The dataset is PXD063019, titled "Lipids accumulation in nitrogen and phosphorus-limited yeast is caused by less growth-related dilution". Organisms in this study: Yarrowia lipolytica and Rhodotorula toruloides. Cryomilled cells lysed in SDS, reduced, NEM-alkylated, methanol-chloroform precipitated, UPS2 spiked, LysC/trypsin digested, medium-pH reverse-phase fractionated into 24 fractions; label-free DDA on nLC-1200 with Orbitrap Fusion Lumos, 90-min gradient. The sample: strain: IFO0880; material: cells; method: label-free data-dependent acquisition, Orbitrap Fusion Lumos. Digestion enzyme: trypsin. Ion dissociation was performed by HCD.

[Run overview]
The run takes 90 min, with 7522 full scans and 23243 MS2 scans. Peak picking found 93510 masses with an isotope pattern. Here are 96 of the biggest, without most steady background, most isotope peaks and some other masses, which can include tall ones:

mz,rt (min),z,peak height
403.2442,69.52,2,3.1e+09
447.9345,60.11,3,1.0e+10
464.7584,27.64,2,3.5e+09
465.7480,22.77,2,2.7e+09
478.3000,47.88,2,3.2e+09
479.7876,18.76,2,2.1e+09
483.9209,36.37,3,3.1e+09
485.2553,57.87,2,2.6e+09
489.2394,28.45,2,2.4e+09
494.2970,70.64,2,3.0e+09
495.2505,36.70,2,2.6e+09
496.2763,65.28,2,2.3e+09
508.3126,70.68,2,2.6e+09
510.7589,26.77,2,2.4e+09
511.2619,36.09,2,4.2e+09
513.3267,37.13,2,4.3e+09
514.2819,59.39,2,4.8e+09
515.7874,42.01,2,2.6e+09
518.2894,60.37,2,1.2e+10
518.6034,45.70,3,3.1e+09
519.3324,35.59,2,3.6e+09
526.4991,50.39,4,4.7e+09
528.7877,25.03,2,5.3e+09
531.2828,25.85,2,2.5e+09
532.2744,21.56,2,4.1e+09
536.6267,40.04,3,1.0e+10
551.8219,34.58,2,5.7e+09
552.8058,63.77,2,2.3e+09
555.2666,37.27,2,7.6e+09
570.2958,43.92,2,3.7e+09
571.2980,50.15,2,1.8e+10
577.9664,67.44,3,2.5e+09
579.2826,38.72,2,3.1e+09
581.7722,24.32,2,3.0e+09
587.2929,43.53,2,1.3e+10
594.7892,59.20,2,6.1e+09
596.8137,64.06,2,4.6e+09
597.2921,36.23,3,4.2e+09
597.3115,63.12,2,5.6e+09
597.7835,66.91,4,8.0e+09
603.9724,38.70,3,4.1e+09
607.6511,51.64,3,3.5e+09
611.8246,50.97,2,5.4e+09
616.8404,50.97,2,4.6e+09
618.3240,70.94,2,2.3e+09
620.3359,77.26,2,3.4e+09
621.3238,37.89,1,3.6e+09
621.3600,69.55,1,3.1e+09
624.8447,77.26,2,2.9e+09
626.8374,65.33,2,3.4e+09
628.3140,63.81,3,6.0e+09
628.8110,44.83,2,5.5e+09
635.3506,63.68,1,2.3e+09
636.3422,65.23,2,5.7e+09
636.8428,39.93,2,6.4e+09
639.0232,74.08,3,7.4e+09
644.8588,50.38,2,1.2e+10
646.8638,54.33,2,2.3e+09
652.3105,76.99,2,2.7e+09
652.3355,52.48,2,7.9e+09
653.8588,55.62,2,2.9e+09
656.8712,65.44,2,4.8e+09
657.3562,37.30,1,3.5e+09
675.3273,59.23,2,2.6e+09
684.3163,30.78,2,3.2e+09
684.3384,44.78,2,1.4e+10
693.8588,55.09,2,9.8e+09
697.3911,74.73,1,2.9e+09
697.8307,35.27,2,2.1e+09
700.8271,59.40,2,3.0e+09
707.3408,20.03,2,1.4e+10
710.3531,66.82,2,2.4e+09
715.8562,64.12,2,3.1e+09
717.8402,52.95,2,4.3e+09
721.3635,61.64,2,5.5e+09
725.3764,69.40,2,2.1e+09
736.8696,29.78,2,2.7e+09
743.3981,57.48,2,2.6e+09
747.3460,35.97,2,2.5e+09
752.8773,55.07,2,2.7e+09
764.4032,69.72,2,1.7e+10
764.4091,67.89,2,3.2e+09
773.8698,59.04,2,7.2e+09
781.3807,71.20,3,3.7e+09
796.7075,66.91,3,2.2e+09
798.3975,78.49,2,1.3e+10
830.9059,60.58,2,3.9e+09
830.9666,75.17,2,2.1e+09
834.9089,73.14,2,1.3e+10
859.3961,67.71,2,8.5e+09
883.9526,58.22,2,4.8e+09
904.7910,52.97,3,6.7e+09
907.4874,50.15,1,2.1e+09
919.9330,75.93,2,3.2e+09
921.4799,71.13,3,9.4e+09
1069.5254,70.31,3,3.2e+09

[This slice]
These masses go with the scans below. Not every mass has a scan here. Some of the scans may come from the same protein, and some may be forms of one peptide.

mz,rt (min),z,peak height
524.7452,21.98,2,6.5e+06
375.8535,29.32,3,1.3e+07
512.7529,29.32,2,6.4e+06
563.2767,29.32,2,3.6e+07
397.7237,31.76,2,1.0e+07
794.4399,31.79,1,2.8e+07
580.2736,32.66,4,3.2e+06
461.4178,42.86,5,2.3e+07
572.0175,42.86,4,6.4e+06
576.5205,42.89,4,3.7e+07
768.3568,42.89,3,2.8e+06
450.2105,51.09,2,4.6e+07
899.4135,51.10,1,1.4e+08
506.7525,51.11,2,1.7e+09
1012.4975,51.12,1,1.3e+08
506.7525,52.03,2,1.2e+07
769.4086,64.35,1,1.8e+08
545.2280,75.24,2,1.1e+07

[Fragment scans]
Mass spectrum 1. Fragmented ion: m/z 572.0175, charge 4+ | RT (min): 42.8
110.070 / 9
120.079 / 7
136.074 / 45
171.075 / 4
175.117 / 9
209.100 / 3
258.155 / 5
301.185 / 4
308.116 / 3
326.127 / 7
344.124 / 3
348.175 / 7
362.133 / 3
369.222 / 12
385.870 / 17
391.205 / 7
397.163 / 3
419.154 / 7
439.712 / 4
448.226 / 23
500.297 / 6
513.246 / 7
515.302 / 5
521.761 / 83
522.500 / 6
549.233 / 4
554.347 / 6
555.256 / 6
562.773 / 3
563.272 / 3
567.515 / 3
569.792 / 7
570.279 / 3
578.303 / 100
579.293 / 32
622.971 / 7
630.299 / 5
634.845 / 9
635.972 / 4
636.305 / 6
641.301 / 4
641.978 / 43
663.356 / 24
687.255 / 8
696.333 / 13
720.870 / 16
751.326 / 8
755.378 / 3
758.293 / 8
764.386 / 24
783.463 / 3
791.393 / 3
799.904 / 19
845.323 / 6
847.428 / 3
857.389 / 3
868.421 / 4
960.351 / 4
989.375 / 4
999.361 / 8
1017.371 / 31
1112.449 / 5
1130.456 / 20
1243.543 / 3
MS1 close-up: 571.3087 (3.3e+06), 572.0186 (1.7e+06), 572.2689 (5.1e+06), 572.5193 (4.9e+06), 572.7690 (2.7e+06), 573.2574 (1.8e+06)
Peak labels:
| m/z | ion |
|---|---|
| 175.117 | y1+ |
| 515.302 | y4+ |
| 258.155 | y4++ |
| 391.205 | y6++ |
| 448.226 | y7++ |
| 521.761 | y8++ |
| 348.175 | y8+++ |
| 578.303 | y9++ |
| 385.870 | y9+++ |
| 634.845 | y10++ |
| 663.356 | y11++ |
| 755.378 | y13++ |
| 635.972 | y17+++ |
| 960.351 | b9+ |
| 1017.371 | b10+ |
| 1130.456 | b11+ |
| 1243.543 | b12+ |
| 764.386 | y6-NH3+ |
| 439.712 | y7-NH3++ |
| 513.246 | y8-NH3++ |
| 569.792 | y9-NH3++ |
| 362.133 | b3-H2O+ |
| 419.154 | b4-H2O+ |
| 687.255 | b6-H2O+ |
| 758.293 | b7-H2O+ |
| 845.323 | b8-H2O+ |
| 999.361 | b10-H2O+ |
| 1112.449 | b11-H2O+ |
| 989.375 | a10+ |
| 567.515 | prec-H2O++++ |
| 209.100 | internal HA |
| 326.127 | internal GMH |
| 397.163 | internal GMHA |
| 110.070 | imm(H) |
| 120.079 | imm(F) |
| 136.074 | imm(Y) |
| 636.305 | y17+++ 13C |
Candidates:
* ESYGMHASN[Ammonia-loss]GILFNHESPRR [75%]
Protein: a variant or close relative of GDP-mannose 4,6 dehydratase (AAT19DRAFT_10989, A0A2S9ZYL1), if the peptide is right

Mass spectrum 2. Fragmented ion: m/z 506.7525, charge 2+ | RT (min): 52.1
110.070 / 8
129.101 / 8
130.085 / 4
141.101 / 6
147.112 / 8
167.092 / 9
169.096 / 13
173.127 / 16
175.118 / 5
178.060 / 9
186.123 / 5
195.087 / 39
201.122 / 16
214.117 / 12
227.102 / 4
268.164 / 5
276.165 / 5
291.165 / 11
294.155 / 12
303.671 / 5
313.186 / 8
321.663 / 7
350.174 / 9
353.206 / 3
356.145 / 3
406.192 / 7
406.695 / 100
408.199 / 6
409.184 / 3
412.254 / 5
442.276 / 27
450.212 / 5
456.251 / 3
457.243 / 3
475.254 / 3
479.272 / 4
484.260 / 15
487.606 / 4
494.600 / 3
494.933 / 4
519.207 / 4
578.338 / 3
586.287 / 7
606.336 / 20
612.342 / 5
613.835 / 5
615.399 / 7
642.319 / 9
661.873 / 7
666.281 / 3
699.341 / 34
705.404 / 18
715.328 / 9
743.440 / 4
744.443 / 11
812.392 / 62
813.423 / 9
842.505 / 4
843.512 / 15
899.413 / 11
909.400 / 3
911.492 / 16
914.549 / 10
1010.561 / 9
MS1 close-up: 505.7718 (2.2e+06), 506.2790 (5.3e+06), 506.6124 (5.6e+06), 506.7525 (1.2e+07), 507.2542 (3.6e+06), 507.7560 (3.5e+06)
Peak labels:
| m/z | ion |
|---|---|
| 147.112 | y1+ |
| 457.243 | y3+ |
| 586.287 | y4+ |
| 715.328 | y5+ |
| 812.392 | y6+ |
| 406.695 | y6++ |
| 899.413 | y7+ |
| 450.212 | y7++ |
| 201.122 | b2+ |
| 129.101 | y1-H2O+ |
| 130.085 | y1-NH3+ |
| 173.127 | a2+ |
| 356.145 | internal PEE |
| 519.207 | internal PEEY |
Candidates:
* LSPEEYFK [99%]
Protein: a variant or close relative of GDP-mannose 4,6 dehydratase (AAT19DRAFT_10989, A0A2S9ZYL1)

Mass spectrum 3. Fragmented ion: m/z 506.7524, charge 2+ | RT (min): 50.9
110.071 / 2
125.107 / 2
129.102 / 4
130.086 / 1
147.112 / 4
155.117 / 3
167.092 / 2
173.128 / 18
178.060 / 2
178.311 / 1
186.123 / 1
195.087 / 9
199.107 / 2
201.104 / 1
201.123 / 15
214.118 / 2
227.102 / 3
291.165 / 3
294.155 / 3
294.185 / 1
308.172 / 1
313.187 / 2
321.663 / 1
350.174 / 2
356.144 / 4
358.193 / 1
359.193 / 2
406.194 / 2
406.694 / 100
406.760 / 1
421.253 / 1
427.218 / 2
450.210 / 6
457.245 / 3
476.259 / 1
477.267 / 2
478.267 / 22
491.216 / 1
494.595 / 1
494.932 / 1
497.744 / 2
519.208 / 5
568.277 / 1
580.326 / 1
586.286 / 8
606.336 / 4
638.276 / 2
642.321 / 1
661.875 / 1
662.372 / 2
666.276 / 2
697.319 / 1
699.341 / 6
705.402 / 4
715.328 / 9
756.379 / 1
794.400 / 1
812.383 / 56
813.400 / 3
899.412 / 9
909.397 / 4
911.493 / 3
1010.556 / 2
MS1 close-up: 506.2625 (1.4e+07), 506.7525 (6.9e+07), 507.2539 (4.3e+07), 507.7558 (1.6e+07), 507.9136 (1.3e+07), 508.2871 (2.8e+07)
Same precursor as scan 2. The peaks in common include that scan's y1+, y3+, y4+, y5+, y6+, y6++, y7+ and y7++.
Peak labels:
| m/z | ion |
|---|---|
| 147.112 | y1+ |
| 457.245 | y3+ |
| 586.286 | y4+ |
| 715.328 | y5+ |
| 812.383 | y6+ |
| 406.694 | y6++ |
| 899.412 | y7+ |
| 450.210 | y7++ |
| 201.123 | b2+ |
| 427.218 | b4+ |
| 129.102 | y1-H2O+ |
| 130.086 | y1-NH3+ |
| 568.277 | y4-H2O+ |
| 697.319 | y5-H2O+ |
| 173.128 | a2+ |
| 497.744 | prec-H2O++ |
| 199.107 | internal PE-CO |
| 227.102 | internal PE |
| 356.144 | internal PEE |
| 519.208 | internal PEEY |
| 666.276 | internal PEEYF |
Candidates:
* LSPEEYFK [99%]
Protein: a variant or close relative of GDP-mannose 4,6 dehydratase (AAT19DRAFT_10989, A0A2S9ZYL1)

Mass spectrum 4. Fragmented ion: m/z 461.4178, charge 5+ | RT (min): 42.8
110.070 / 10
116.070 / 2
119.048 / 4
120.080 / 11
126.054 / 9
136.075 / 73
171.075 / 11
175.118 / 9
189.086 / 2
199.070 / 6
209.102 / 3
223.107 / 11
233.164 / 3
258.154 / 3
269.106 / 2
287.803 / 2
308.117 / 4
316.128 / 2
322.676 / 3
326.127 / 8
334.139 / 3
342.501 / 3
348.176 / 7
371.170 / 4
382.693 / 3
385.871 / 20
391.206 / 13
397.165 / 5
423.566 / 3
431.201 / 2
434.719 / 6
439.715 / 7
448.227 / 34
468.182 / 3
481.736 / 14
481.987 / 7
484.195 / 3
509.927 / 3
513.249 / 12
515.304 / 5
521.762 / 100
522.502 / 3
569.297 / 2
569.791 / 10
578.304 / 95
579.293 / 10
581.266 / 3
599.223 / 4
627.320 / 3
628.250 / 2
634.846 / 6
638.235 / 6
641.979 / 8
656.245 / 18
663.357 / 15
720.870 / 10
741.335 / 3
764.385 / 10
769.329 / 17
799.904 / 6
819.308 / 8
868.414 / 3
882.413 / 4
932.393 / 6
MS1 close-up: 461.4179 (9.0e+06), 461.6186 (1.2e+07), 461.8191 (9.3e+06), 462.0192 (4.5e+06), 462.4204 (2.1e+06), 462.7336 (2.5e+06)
Peak labels:
| m/z | ion |
|---|---|
| 175.118 | y1+ |
| 515.304 | y4+ |
| 258.154 | y4++ |
| 322.676 | y5++ |
| 391.206 | y6++ |
| 448.227 | y7++ |
| 521.762 | y8++ |
| 348.176 | y8+++ |
| 578.304 | y9++ |
| 385.871 | y9+++ |
| 634.846 | y10++ |
| 423.566 | y10+++ |
| 663.357 | y11++ |
| 720.870 | y12++ |
| 764.385 | y13++ |
| 509.927 | y13+++ |
| 799.904 | y14++ |
| 579.293 | y15+++ |
| 641.979 | y17+++ |
| 627.320 | y5-NH3+ |
| 382.693 | y6-NH3++ |
| 439.715 | y7-NH3++ |
| 513.249 | y8-NH3++ |
| 569.297 | y9-H2O++ |
| 569.791 | y9-NH3++ |
| 199.070 | b2-H2O+ |
| 189.086 | a2+ |
| 209.102 | internal HA |
| 269.106 | internal MH |
| 326.127 | internal GMH |
| 397.165 | internal GMHA |
| 468.182 | internal NHES |
| 110.070 | imm(H) |
| 120.080 | imm(F) |
| 136.075 | imm(Y) |
Candidates:
* ESYGMHASN[Deamidated]GILFNHESPRR [99%]
Protein: a variant or close relative of GDP-mannose 4,6 dehydratase (AAT19DRAFT_10989, A0A2S9ZYL1)

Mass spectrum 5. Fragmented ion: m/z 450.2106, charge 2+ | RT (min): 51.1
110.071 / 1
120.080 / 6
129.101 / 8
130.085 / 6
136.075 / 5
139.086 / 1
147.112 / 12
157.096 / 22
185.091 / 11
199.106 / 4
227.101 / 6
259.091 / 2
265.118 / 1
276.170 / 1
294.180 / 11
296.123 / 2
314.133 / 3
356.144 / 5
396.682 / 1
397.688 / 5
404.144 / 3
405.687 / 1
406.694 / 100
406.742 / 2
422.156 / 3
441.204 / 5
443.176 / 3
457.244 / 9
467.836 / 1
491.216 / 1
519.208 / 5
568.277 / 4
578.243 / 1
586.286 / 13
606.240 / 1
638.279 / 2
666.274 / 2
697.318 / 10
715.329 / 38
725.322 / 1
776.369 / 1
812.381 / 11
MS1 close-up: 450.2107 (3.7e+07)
Against scan 3, the neutral mass is about 113.08 Da lighter. The two peak together, so the shorter may have broken off the longer in the ion source. Shared peaks include scan 3's y1+, y3+, y4+, y5+, y6+ and y6++. Shifted by that mass: scan 3's b4+ to 314.133 (b3+ here).
Peak labels:
| m/z | ion |
|---|---|
| 147.112 | y1+ |
| 294.180 | y2+ |
| 457.244 | y3+ |
| 586.286 | y4+ |
| 715.329 | y5+ |
| 812.381 | y6+ |
| 406.694 | y6++ |
| 185.091 | b2+ |
| 314.133 | b3+ |
| 443.176 | b4+ |
| 606.240 | b5+ |
| 129.101 | y1-H2O+ |
| 130.085 | y1-NH3+ |
| 276.170 | y2-H2O+ |
| 568.277 | y4-H2O+ |
| 697.318 | y5-H2O+ |
| 397.688 | y6-H2O++ |
| 296.123 | b3-H2O+ |
| 157.096 | a2+ |
| 578.243 | a5+ |
| 441.204 | prec-H2O++ |
| 199.106 | internal PE-CO |
| 227.101 | internal PE |
| 259.091 | internal EE |
| 356.144 | internal PEE |
| 404.144 | internal EEY-H2O |
| 422.156 | internal EEY |
| 519.208 | internal PEEY |
| 666.274 | internal PEEYF |
| 120.080 | imm(F) |
| 136.075 | imm(Y) |
Candidates:
* SPEEYFK [99%]
Protein: a variant or close relative of GDP-mannose 4,6 dehydratase (AAT19DRAFT_10989, A0A2S9ZYL1)

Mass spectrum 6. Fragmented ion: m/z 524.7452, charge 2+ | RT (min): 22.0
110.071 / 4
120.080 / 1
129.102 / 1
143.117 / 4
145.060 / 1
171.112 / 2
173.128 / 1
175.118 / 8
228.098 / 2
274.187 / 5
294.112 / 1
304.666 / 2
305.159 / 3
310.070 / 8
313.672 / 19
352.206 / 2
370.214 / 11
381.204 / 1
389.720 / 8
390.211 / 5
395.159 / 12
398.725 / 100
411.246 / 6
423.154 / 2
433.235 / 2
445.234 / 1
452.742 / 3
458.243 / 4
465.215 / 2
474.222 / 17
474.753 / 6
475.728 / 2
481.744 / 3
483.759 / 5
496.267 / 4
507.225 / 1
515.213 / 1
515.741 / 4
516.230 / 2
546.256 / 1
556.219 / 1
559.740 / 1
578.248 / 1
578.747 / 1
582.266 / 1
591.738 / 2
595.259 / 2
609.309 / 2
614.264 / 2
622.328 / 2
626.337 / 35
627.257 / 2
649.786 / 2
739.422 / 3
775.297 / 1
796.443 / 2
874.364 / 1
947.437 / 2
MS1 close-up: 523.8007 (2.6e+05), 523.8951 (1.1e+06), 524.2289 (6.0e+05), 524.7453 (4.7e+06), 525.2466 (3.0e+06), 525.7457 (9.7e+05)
Peak labels:
| m/z | ion |
|---|---|
| 175.118 | y1+ |
| 274.187 | y2+ |
| 411.246 | y3+ |
| 626.337 | y5+ |
| 313.672 | y5++ |
| 739.422 | y6+ |
| 370.214 | y6++ |
| 796.443 | y7+ |
| 398.725 | y7++ |
| 947.437 | y8+ |
| 474.222 | y8++ |
| 310.070 | b3+ |
| 423.154 | b4+ |
| 775.297 | b7+ |
| 874.364 | b8+ |
| 609.309 | y5-NH3+ |
| 304.666 | y5-H2O++ |
| 305.159 | y5-NH3++ |
| 389.720 | y7-H2O++ |
| 390.211 | y7-NH3++ |
| 465.215 | y8-H2O++ |
| 395.159 | a4+ |
| 515.741 | prec-H2O++ |
| 516.230 | prec-NH3++ |
| 143.117 | internal GL-CO |
| 171.112 | internal GL |
| 110.071 | imm(H) |
Candidates:
* TC[Trioxidation]GLTNHVR [90%]
Protein: a variant or close relative of GDP-mannose 4,6 dehydratase (AAT19DRAFT_10989, A0A2S9ZYL1)

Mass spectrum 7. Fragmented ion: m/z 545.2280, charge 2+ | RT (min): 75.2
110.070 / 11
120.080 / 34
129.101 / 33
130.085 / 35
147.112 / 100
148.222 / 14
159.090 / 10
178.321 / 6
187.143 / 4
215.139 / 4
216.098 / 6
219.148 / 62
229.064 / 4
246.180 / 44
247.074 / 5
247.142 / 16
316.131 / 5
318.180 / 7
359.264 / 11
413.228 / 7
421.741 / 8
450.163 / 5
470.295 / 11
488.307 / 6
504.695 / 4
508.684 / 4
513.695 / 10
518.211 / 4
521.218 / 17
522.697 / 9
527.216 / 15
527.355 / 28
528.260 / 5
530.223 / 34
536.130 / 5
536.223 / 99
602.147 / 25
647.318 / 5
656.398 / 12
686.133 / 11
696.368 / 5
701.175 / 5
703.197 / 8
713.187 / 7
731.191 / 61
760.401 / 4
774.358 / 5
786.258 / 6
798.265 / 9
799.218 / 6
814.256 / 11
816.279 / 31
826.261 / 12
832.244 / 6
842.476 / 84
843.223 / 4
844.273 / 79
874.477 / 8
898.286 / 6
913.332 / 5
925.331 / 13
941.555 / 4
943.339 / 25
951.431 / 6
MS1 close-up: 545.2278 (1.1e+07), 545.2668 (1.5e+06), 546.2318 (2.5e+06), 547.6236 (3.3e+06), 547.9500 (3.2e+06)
Peak labels:
| m/z | ion |
|---|---|
| 147.112 | y1+ |
| 246.180 | y2+ |
| 359.264 | y3+ |
| 488.307 | y4+ |
| 774.358 | y6+ |
| 602.147 | b4+ |
| 731.191 | b5+ |
| 844.273 | b6+ |
| 943.339 | b7+ |
| 129.101 | y1-H2O+ |
| 130.085 | y1-NH3+ |
| 470.295 | y4-H2O+ |
| 713.187 | b5-H2O+ |
| 826.261 | b6-H2O+ |
| 925.331 | b7-H2O+ |
| 703.197 | a5+ |
| 816.279 | a6+ |
| 536.223 | prec-H2O++ |
| 120.080 | imm(F) |
Candidates:
* C[Nethylmaleimide]SFDELVK + an aluminium ion in place of three protons (+23.958 Da) (site open) [90%]
Protein: a variant or close relative of GDP-mannose 4,6 dehydratase (AAT19DRAFT_10989, A0A2S9ZYL1)

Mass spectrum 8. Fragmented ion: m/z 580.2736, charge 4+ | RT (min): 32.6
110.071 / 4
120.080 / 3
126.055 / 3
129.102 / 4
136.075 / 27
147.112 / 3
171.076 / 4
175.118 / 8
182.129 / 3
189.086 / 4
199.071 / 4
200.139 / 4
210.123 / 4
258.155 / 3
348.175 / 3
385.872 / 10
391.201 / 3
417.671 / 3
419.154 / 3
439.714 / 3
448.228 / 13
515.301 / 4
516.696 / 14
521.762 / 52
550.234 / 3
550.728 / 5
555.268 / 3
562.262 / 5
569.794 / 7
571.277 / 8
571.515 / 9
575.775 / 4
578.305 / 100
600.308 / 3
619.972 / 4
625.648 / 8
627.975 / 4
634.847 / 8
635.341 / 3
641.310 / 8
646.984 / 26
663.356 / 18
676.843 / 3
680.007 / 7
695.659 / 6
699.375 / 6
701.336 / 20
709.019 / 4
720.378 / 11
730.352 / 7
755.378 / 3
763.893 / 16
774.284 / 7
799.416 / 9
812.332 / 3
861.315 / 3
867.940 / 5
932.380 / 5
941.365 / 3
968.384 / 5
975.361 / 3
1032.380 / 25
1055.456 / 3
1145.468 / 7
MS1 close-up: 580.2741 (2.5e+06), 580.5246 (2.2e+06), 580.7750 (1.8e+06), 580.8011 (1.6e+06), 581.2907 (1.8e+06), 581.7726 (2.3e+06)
Against scan 4, this peptide measures about 15.01 Da heavier. The peaks in common include scan 4's y6++, y7++, y8++, y8+++, y9++, y9+++, y10++ and y11++. Moved by the same mass, divided by the ion's charge: that scan's y17+++ to 646.984.
Peak labels:
| m/z | ion |
|---|---|
| 175.118 | y1+ |
| 515.301 | y4+ |
| 258.155 | y4++ |
| 391.201 | y6++ |
| 448.228 | y7++ |
| 521.762 | y8++ |
| 348.175 | y8+++ |
| 578.305 | y9++ |
| 385.872 | y9+++ |
| 634.847 | y10++ |
| 663.356 | y11++ |
| 720.378 | y12++ |
| 763.893 | y13++ |
| 799.416 | y14++ |
| 867.940 | y15++ |
| 627.975 | y16+++ |
| 646.984 | y17+++ |
| 701.336 | y18+++ |
| 730.352 | y19+++ |
| 439.714 | y7-NH3++ |
| 569.794 | y9-NH3++ |
| 755.378 | y13-NH3++ |
| 199.071 | b2-H2O+ |
| 419.154 | b4-H2O+ |
| 774.284 | b7-H2O+ |
| 861.315 | b8-H2O+ |
| 975.361 | b9-H2O+ |
| 1032.380 | b10-H2O+ |
| 516.696 | b10-H2O++ |
| 1145.468 | b11-H2O+ |
| 189.086 | a2+ |
| 575.775 | prec-H2O++++ |
| 110.071 | imm(H) |
| 120.080 | imm(F) |
| 136.075 | imm(Y) |
Candidates:
* ESYGM[Oxidation]HASNGILFNHESPRR [99%]
Protein: a variant or close relative of GDP-mannose 4,6 dehydratase (AAT19DRAFT_10989, A0A2S9ZYL1)

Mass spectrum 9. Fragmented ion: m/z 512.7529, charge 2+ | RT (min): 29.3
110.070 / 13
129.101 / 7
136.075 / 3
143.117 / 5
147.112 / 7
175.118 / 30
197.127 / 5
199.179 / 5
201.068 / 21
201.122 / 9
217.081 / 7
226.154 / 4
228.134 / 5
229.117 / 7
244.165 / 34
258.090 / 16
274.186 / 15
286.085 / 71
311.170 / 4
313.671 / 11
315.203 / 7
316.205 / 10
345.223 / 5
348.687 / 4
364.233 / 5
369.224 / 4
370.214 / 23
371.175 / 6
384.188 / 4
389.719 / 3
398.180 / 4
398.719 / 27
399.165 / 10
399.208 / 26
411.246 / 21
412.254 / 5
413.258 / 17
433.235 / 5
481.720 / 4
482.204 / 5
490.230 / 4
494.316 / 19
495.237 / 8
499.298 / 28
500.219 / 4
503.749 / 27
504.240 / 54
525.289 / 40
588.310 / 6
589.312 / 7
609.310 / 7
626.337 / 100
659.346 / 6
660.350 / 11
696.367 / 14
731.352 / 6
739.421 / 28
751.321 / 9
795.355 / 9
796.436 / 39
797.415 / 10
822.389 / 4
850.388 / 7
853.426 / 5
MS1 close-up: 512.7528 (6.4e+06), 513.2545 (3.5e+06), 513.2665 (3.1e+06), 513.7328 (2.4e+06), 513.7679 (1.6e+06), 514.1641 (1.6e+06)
Compared with scan 6, the neutral mass is about 23.98 Da lighter. Shared peaks include that scan's y2+, y3+, y5+, y5++, y6+, y6++, y7+ and y7++. Moved by the same mass: scan 6's b3+ to 286.085 (b2+ here), b4+ to 399.165 (b3+ here), b7+ to 751.321 (b6+ here), b8+ to 850.388 (b7+ here).
Peak labels:
| m/z | ion |
|---|---|
| 175.118 | y1+ |
| 274.186 | y2+ |
| 411.246 | y3+ |
| 525.289 | y4+ |
| 626.337 | y5+ |
| 313.671 | y5++ |
| 739.421 | y6+ |
| 370.214 | y6++ |
| 796.436 | y7+ |
| 398.719 | y7++ |
| 286.085 | b2+ |
| 399.165 | b3+ |
| 500.219 | b4+ |
| 751.321 | b6+ |
| 850.388 | b7+ |
| 609.310 | y5-NH3+ |
| 389.719 | y7-H2O++ |
| 482.204 | b4-H2O+ |
| 201.068 | a1+ |
| 258.090 | a2+ |
| 371.175 | a3+ |
| 822.389 | a7+ |
| 503.749 | prec-H2O++ |
| 504.240 | prec-NH3++ |
| 110.070 | imm(H) |
Candidates:
* C[Nethylmaleimide]GLTNHVR [99%]
Protein: a variant or close relative of GDP-mannose 4,6 dehydratase (AAT19DRAFT_10989, A0A2S9ZYL1)

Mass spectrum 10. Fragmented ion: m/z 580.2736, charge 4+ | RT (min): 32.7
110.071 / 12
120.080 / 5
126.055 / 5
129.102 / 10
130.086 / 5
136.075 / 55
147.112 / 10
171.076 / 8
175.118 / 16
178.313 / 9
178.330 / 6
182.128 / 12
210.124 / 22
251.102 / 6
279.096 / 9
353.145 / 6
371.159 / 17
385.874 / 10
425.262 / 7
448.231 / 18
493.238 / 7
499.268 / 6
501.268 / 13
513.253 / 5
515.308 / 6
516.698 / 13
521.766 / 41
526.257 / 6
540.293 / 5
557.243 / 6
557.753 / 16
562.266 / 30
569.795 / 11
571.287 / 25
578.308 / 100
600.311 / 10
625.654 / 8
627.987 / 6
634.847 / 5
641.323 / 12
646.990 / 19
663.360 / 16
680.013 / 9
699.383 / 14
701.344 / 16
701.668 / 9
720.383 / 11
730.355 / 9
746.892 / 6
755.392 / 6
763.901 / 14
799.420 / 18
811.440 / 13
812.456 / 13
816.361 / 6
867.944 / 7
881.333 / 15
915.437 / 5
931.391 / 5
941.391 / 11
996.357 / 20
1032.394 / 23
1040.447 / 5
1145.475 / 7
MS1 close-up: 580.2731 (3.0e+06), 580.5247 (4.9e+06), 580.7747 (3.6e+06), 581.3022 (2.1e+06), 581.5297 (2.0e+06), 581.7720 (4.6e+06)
Same precursor as scan 8 and at about the same time. The peaks in common include scan 8's y12++, y13++, y14++, y15++, y16+++, y17+++, y18+++ and y19+++.
Peak labels:
| m/z | ion |
|---|---|
| 175.118 | y1+ |
| 515.308 | y4+ |
| 448.231 | y7++ |
| 521.766 | y8++ |
| 578.308 | y9++ |
| 385.874 | y9+++ |
| 634.847 | y10++ |
| 663.360 | y11++ |
| 720.383 | y12++ |
| 763.901 | y13++ |
| 799.420 | y14++ |
| 867.944 | y15++ |
| 627.987 | y16+++ |
| 646.990 | y17+++ |
| 701.344 | y18+++ |
| 526.257 | y18++++ |
| 730.355 | y19+++ |
| 513.253 | y8-NH3++ |
| 569.795 | y9-NH3++ |
| 755.392 | y13-NH3++ |
| 1032.394 | b10-H2O+ |
| 516.698 | b10-H2O++ |
| 1145.475 | b11-H2O+ |
| 251.102 | internal SY |
| 110.071 | imm(H) |
| 120.080 | imm(F) |
| 136.075 | imm(Y) |
Candidates:
* ESYGM[Oxidation]HASNGILFNHESPRR [99%]
Protein: a variant or close relative of GDP-mannose 4,6 dehydratase (AAT19DRAFT_10989, A0A2S9ZYL1)

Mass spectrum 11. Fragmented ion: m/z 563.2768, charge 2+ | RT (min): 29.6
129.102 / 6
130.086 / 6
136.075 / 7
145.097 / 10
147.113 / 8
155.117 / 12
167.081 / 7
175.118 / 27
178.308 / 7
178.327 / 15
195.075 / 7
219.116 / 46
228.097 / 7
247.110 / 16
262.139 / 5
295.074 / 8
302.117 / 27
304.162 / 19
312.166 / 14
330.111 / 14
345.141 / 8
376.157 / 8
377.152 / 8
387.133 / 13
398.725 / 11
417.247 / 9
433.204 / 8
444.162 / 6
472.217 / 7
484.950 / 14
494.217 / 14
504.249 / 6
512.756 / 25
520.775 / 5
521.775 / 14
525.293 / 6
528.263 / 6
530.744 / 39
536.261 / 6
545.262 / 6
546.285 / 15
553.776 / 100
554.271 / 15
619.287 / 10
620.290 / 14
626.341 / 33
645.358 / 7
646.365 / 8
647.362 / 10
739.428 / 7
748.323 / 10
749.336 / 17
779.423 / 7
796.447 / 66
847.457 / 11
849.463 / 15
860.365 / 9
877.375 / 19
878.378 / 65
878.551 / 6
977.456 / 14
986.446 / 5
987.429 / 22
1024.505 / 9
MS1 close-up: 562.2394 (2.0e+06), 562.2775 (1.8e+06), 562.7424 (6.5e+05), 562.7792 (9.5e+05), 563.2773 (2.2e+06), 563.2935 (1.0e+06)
Against scan 6, the neutral mass is about 77.06 Da heavier. Recurring here: that scan's y1+, y5+, y6+, y7+ and y7++. Moved by the same mass, divided by the ion's charge: scan 6's b3+ to 387.133, y8+ to 1024.505, y8++ to 512.756.
Peak labels:
| m/z | ion |
|---|---|
| 175.118 | y1+ |
| 525.293 | y4+ |
| 626.341 | y5+ |
| 739.428 | y6+ |
| 796.447 | y7+ |
| 398.725 | y7++ |
| 1024.505 | y8+ |
| 512.756 | y8++ |
| 330.111 | b2+ |
| 387.133 | b3+ |
| 779.423 | y7-NH3+ |
| 504.249 | y8-NH3++ |
| 302.117 | a2+ |
| 554.271 | prec-H2O++ |
Candidates:
* TC[Nethylmaleimide]GLTNHVR [99%]
Protein: a variant or close relative of GDP-mannose 4,6 dehydratase (AAT19DRAFT_10989, A0A2S9ZYL1)
Looks chimeric with: M[Oxidation]VEEWEER (2+, m/z 562.24): b2+ 247.110, y2+ 304.162, b3+ 376.157, y3+ 433.204, y4+ 619.287, y6+ 877.375

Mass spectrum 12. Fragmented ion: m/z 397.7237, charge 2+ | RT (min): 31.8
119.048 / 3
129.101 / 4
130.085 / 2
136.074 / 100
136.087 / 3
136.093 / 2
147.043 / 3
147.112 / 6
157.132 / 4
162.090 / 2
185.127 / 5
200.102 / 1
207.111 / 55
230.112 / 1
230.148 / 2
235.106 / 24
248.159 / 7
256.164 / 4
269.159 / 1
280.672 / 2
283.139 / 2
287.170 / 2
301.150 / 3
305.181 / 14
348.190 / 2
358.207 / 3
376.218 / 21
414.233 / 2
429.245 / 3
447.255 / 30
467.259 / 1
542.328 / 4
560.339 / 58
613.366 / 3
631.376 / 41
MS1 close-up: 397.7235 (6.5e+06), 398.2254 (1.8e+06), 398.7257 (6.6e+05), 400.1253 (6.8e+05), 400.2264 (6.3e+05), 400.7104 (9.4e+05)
Peak labels:
| m/z | ion |
|---|---|
| 147.112 | y1+ |
| 248.159 | y2+ |
| 305.181 | y3+ |
| 376.218 | y4+ |
| 447.255 | y5+ |
| 560.339 | y6+ |
| 280.672 | y6++ |
| 631.376 | y7+ |
| 235.106 | b2+ |
| 348.190 | b3+ |
| 129.101 | y1-H2O+ |
| 130.085 | y1-NH3+ |
| 230.148 | y2-H2O+ |
| 287.170 | y3-H2O+ |
| 358.207 | y4-H2O+ |
| 429.245 | y5-H2O+ |
| 542.328 | y6-H2O+ |
| 613.366 | y7-H2O+ |
| 207.111 | a2+ |
| 157.132 | internal AL-CO |
| 185.127 | internal AL |
| 200.102 | internal AAG |
| 230.112 | internal AGT |
| 256.164 | internal ALA |
| 301.150 | internal AAGT |
| 136.074 | imm(Y) |
Candidates:
* YALAAGTK [99%]
Protein: a variant or close relative of GDP-mannose 4,6 dehydratase (AAT19DRAFT_10989, A0A2S9ZYL1)

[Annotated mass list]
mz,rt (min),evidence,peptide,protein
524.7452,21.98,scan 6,TC[Trioxidation]GLTNHVR,"a variant or close relative of GDP-mannose 4,6 dehydratase (A0A2S9ZYL1)"
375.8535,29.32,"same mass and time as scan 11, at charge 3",TC[Nethylmaleimide]GLTNHVR,"a variant or close relative of GDP-mannose 4,6 dehydratase (A0A2S9ZYL1)"
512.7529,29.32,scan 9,C[Nethylmaleimide]GLTNHVR,"a variant or close relative of GDP-mannose 4,6 dehydratase (A0A2S9ZYL1)"
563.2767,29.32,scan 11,TC[Nethylmaleimide]GLTNHVR,"a variant or close relative of GDP-mannose 4,6 dehydratase (A0A2S9ZYL1)"
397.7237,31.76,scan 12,YALAAGTK,"a variant or close relative of GDP-mannose 4,6 dehydratase (A0A2S9ZYL1)"
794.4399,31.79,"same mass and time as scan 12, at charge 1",YALAAGTK,"a variant or close relative of GDP-mannose 4,6 dehydratase (A0A2S9ZYL1)"
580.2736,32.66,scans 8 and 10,ESYGM[Oxidation]HASNGILFNHESPRR,"a variant or close relative of GDP-mannose 4,6 dehydratase (A0A2S9ZYL1)"
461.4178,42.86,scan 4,ESYGMHASN[Deamidated]GILFNHESPRR,"a variant or close relative of GDP-mannose 4,6 dehydratase (A0A2S9ZYL1)"
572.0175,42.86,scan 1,ESYGMHASN[Ammonia-loss]GILFNHESPRR (uncertain),"a variant or close relative of GDP-mannose 4,6 dehydratase (A0A2S9ZYL1), if the peptide is right"
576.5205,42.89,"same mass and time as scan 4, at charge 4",ESYGMHASN[Deamidated]GILFNHESPRR,"a variant or close relative of GDP-mannose 4,6 dehydratase (A0A2S9ZYL1)"
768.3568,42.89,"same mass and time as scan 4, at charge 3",ESYGMHASN[Deamidated]GILFNHESPRR,"a variant or close relative of GDP-mannose 4,6 dehydratase (A0A2S9ZYL1)"
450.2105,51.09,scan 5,SPEEYFK,"a variant or close relative of GDP-mannose 4,6 dehydratase (A0A2S9ZYL1)"
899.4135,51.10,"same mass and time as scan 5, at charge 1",SPEEYFK,"a variant or close relative of GDP-mannose 4,6 dehydratase (A0A2S9ZYL1)"
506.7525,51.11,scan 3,LSPEEYFK,"a variant or close relative of GDP-mannose 4,6 dehydratase (A0A2S9ZYL1)"
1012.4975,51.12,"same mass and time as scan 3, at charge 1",LSPEEYFK,"a variant or close relative of GDP-mannose 4,6 dehydratase (A0A2S9ZYL1)"
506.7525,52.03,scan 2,LSPEEYFK,"a variant or close relative of GDP-mannose 4,6 dehydratase (A0A2S9ZYL1)"
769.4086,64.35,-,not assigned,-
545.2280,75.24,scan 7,"C[Nethylmaleimide]SFDELVK and an aluminium ion in place of three protons (+23.958 Da), position not fixed by the fragments","a variant or close relative of GDP-mannose 4,6 dehydratase (A0A2S9ZYL1)"

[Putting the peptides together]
- Scans 2, 3, 4, 5, 6, 7, 8, 9, 10, 11 and 12: 7 peptides of GDP-mannose 4,6 dehydratase (AAT19DRAFT_10989, A0A2S9ZYL1) or of its close relatives. Scan 1 may belong here too.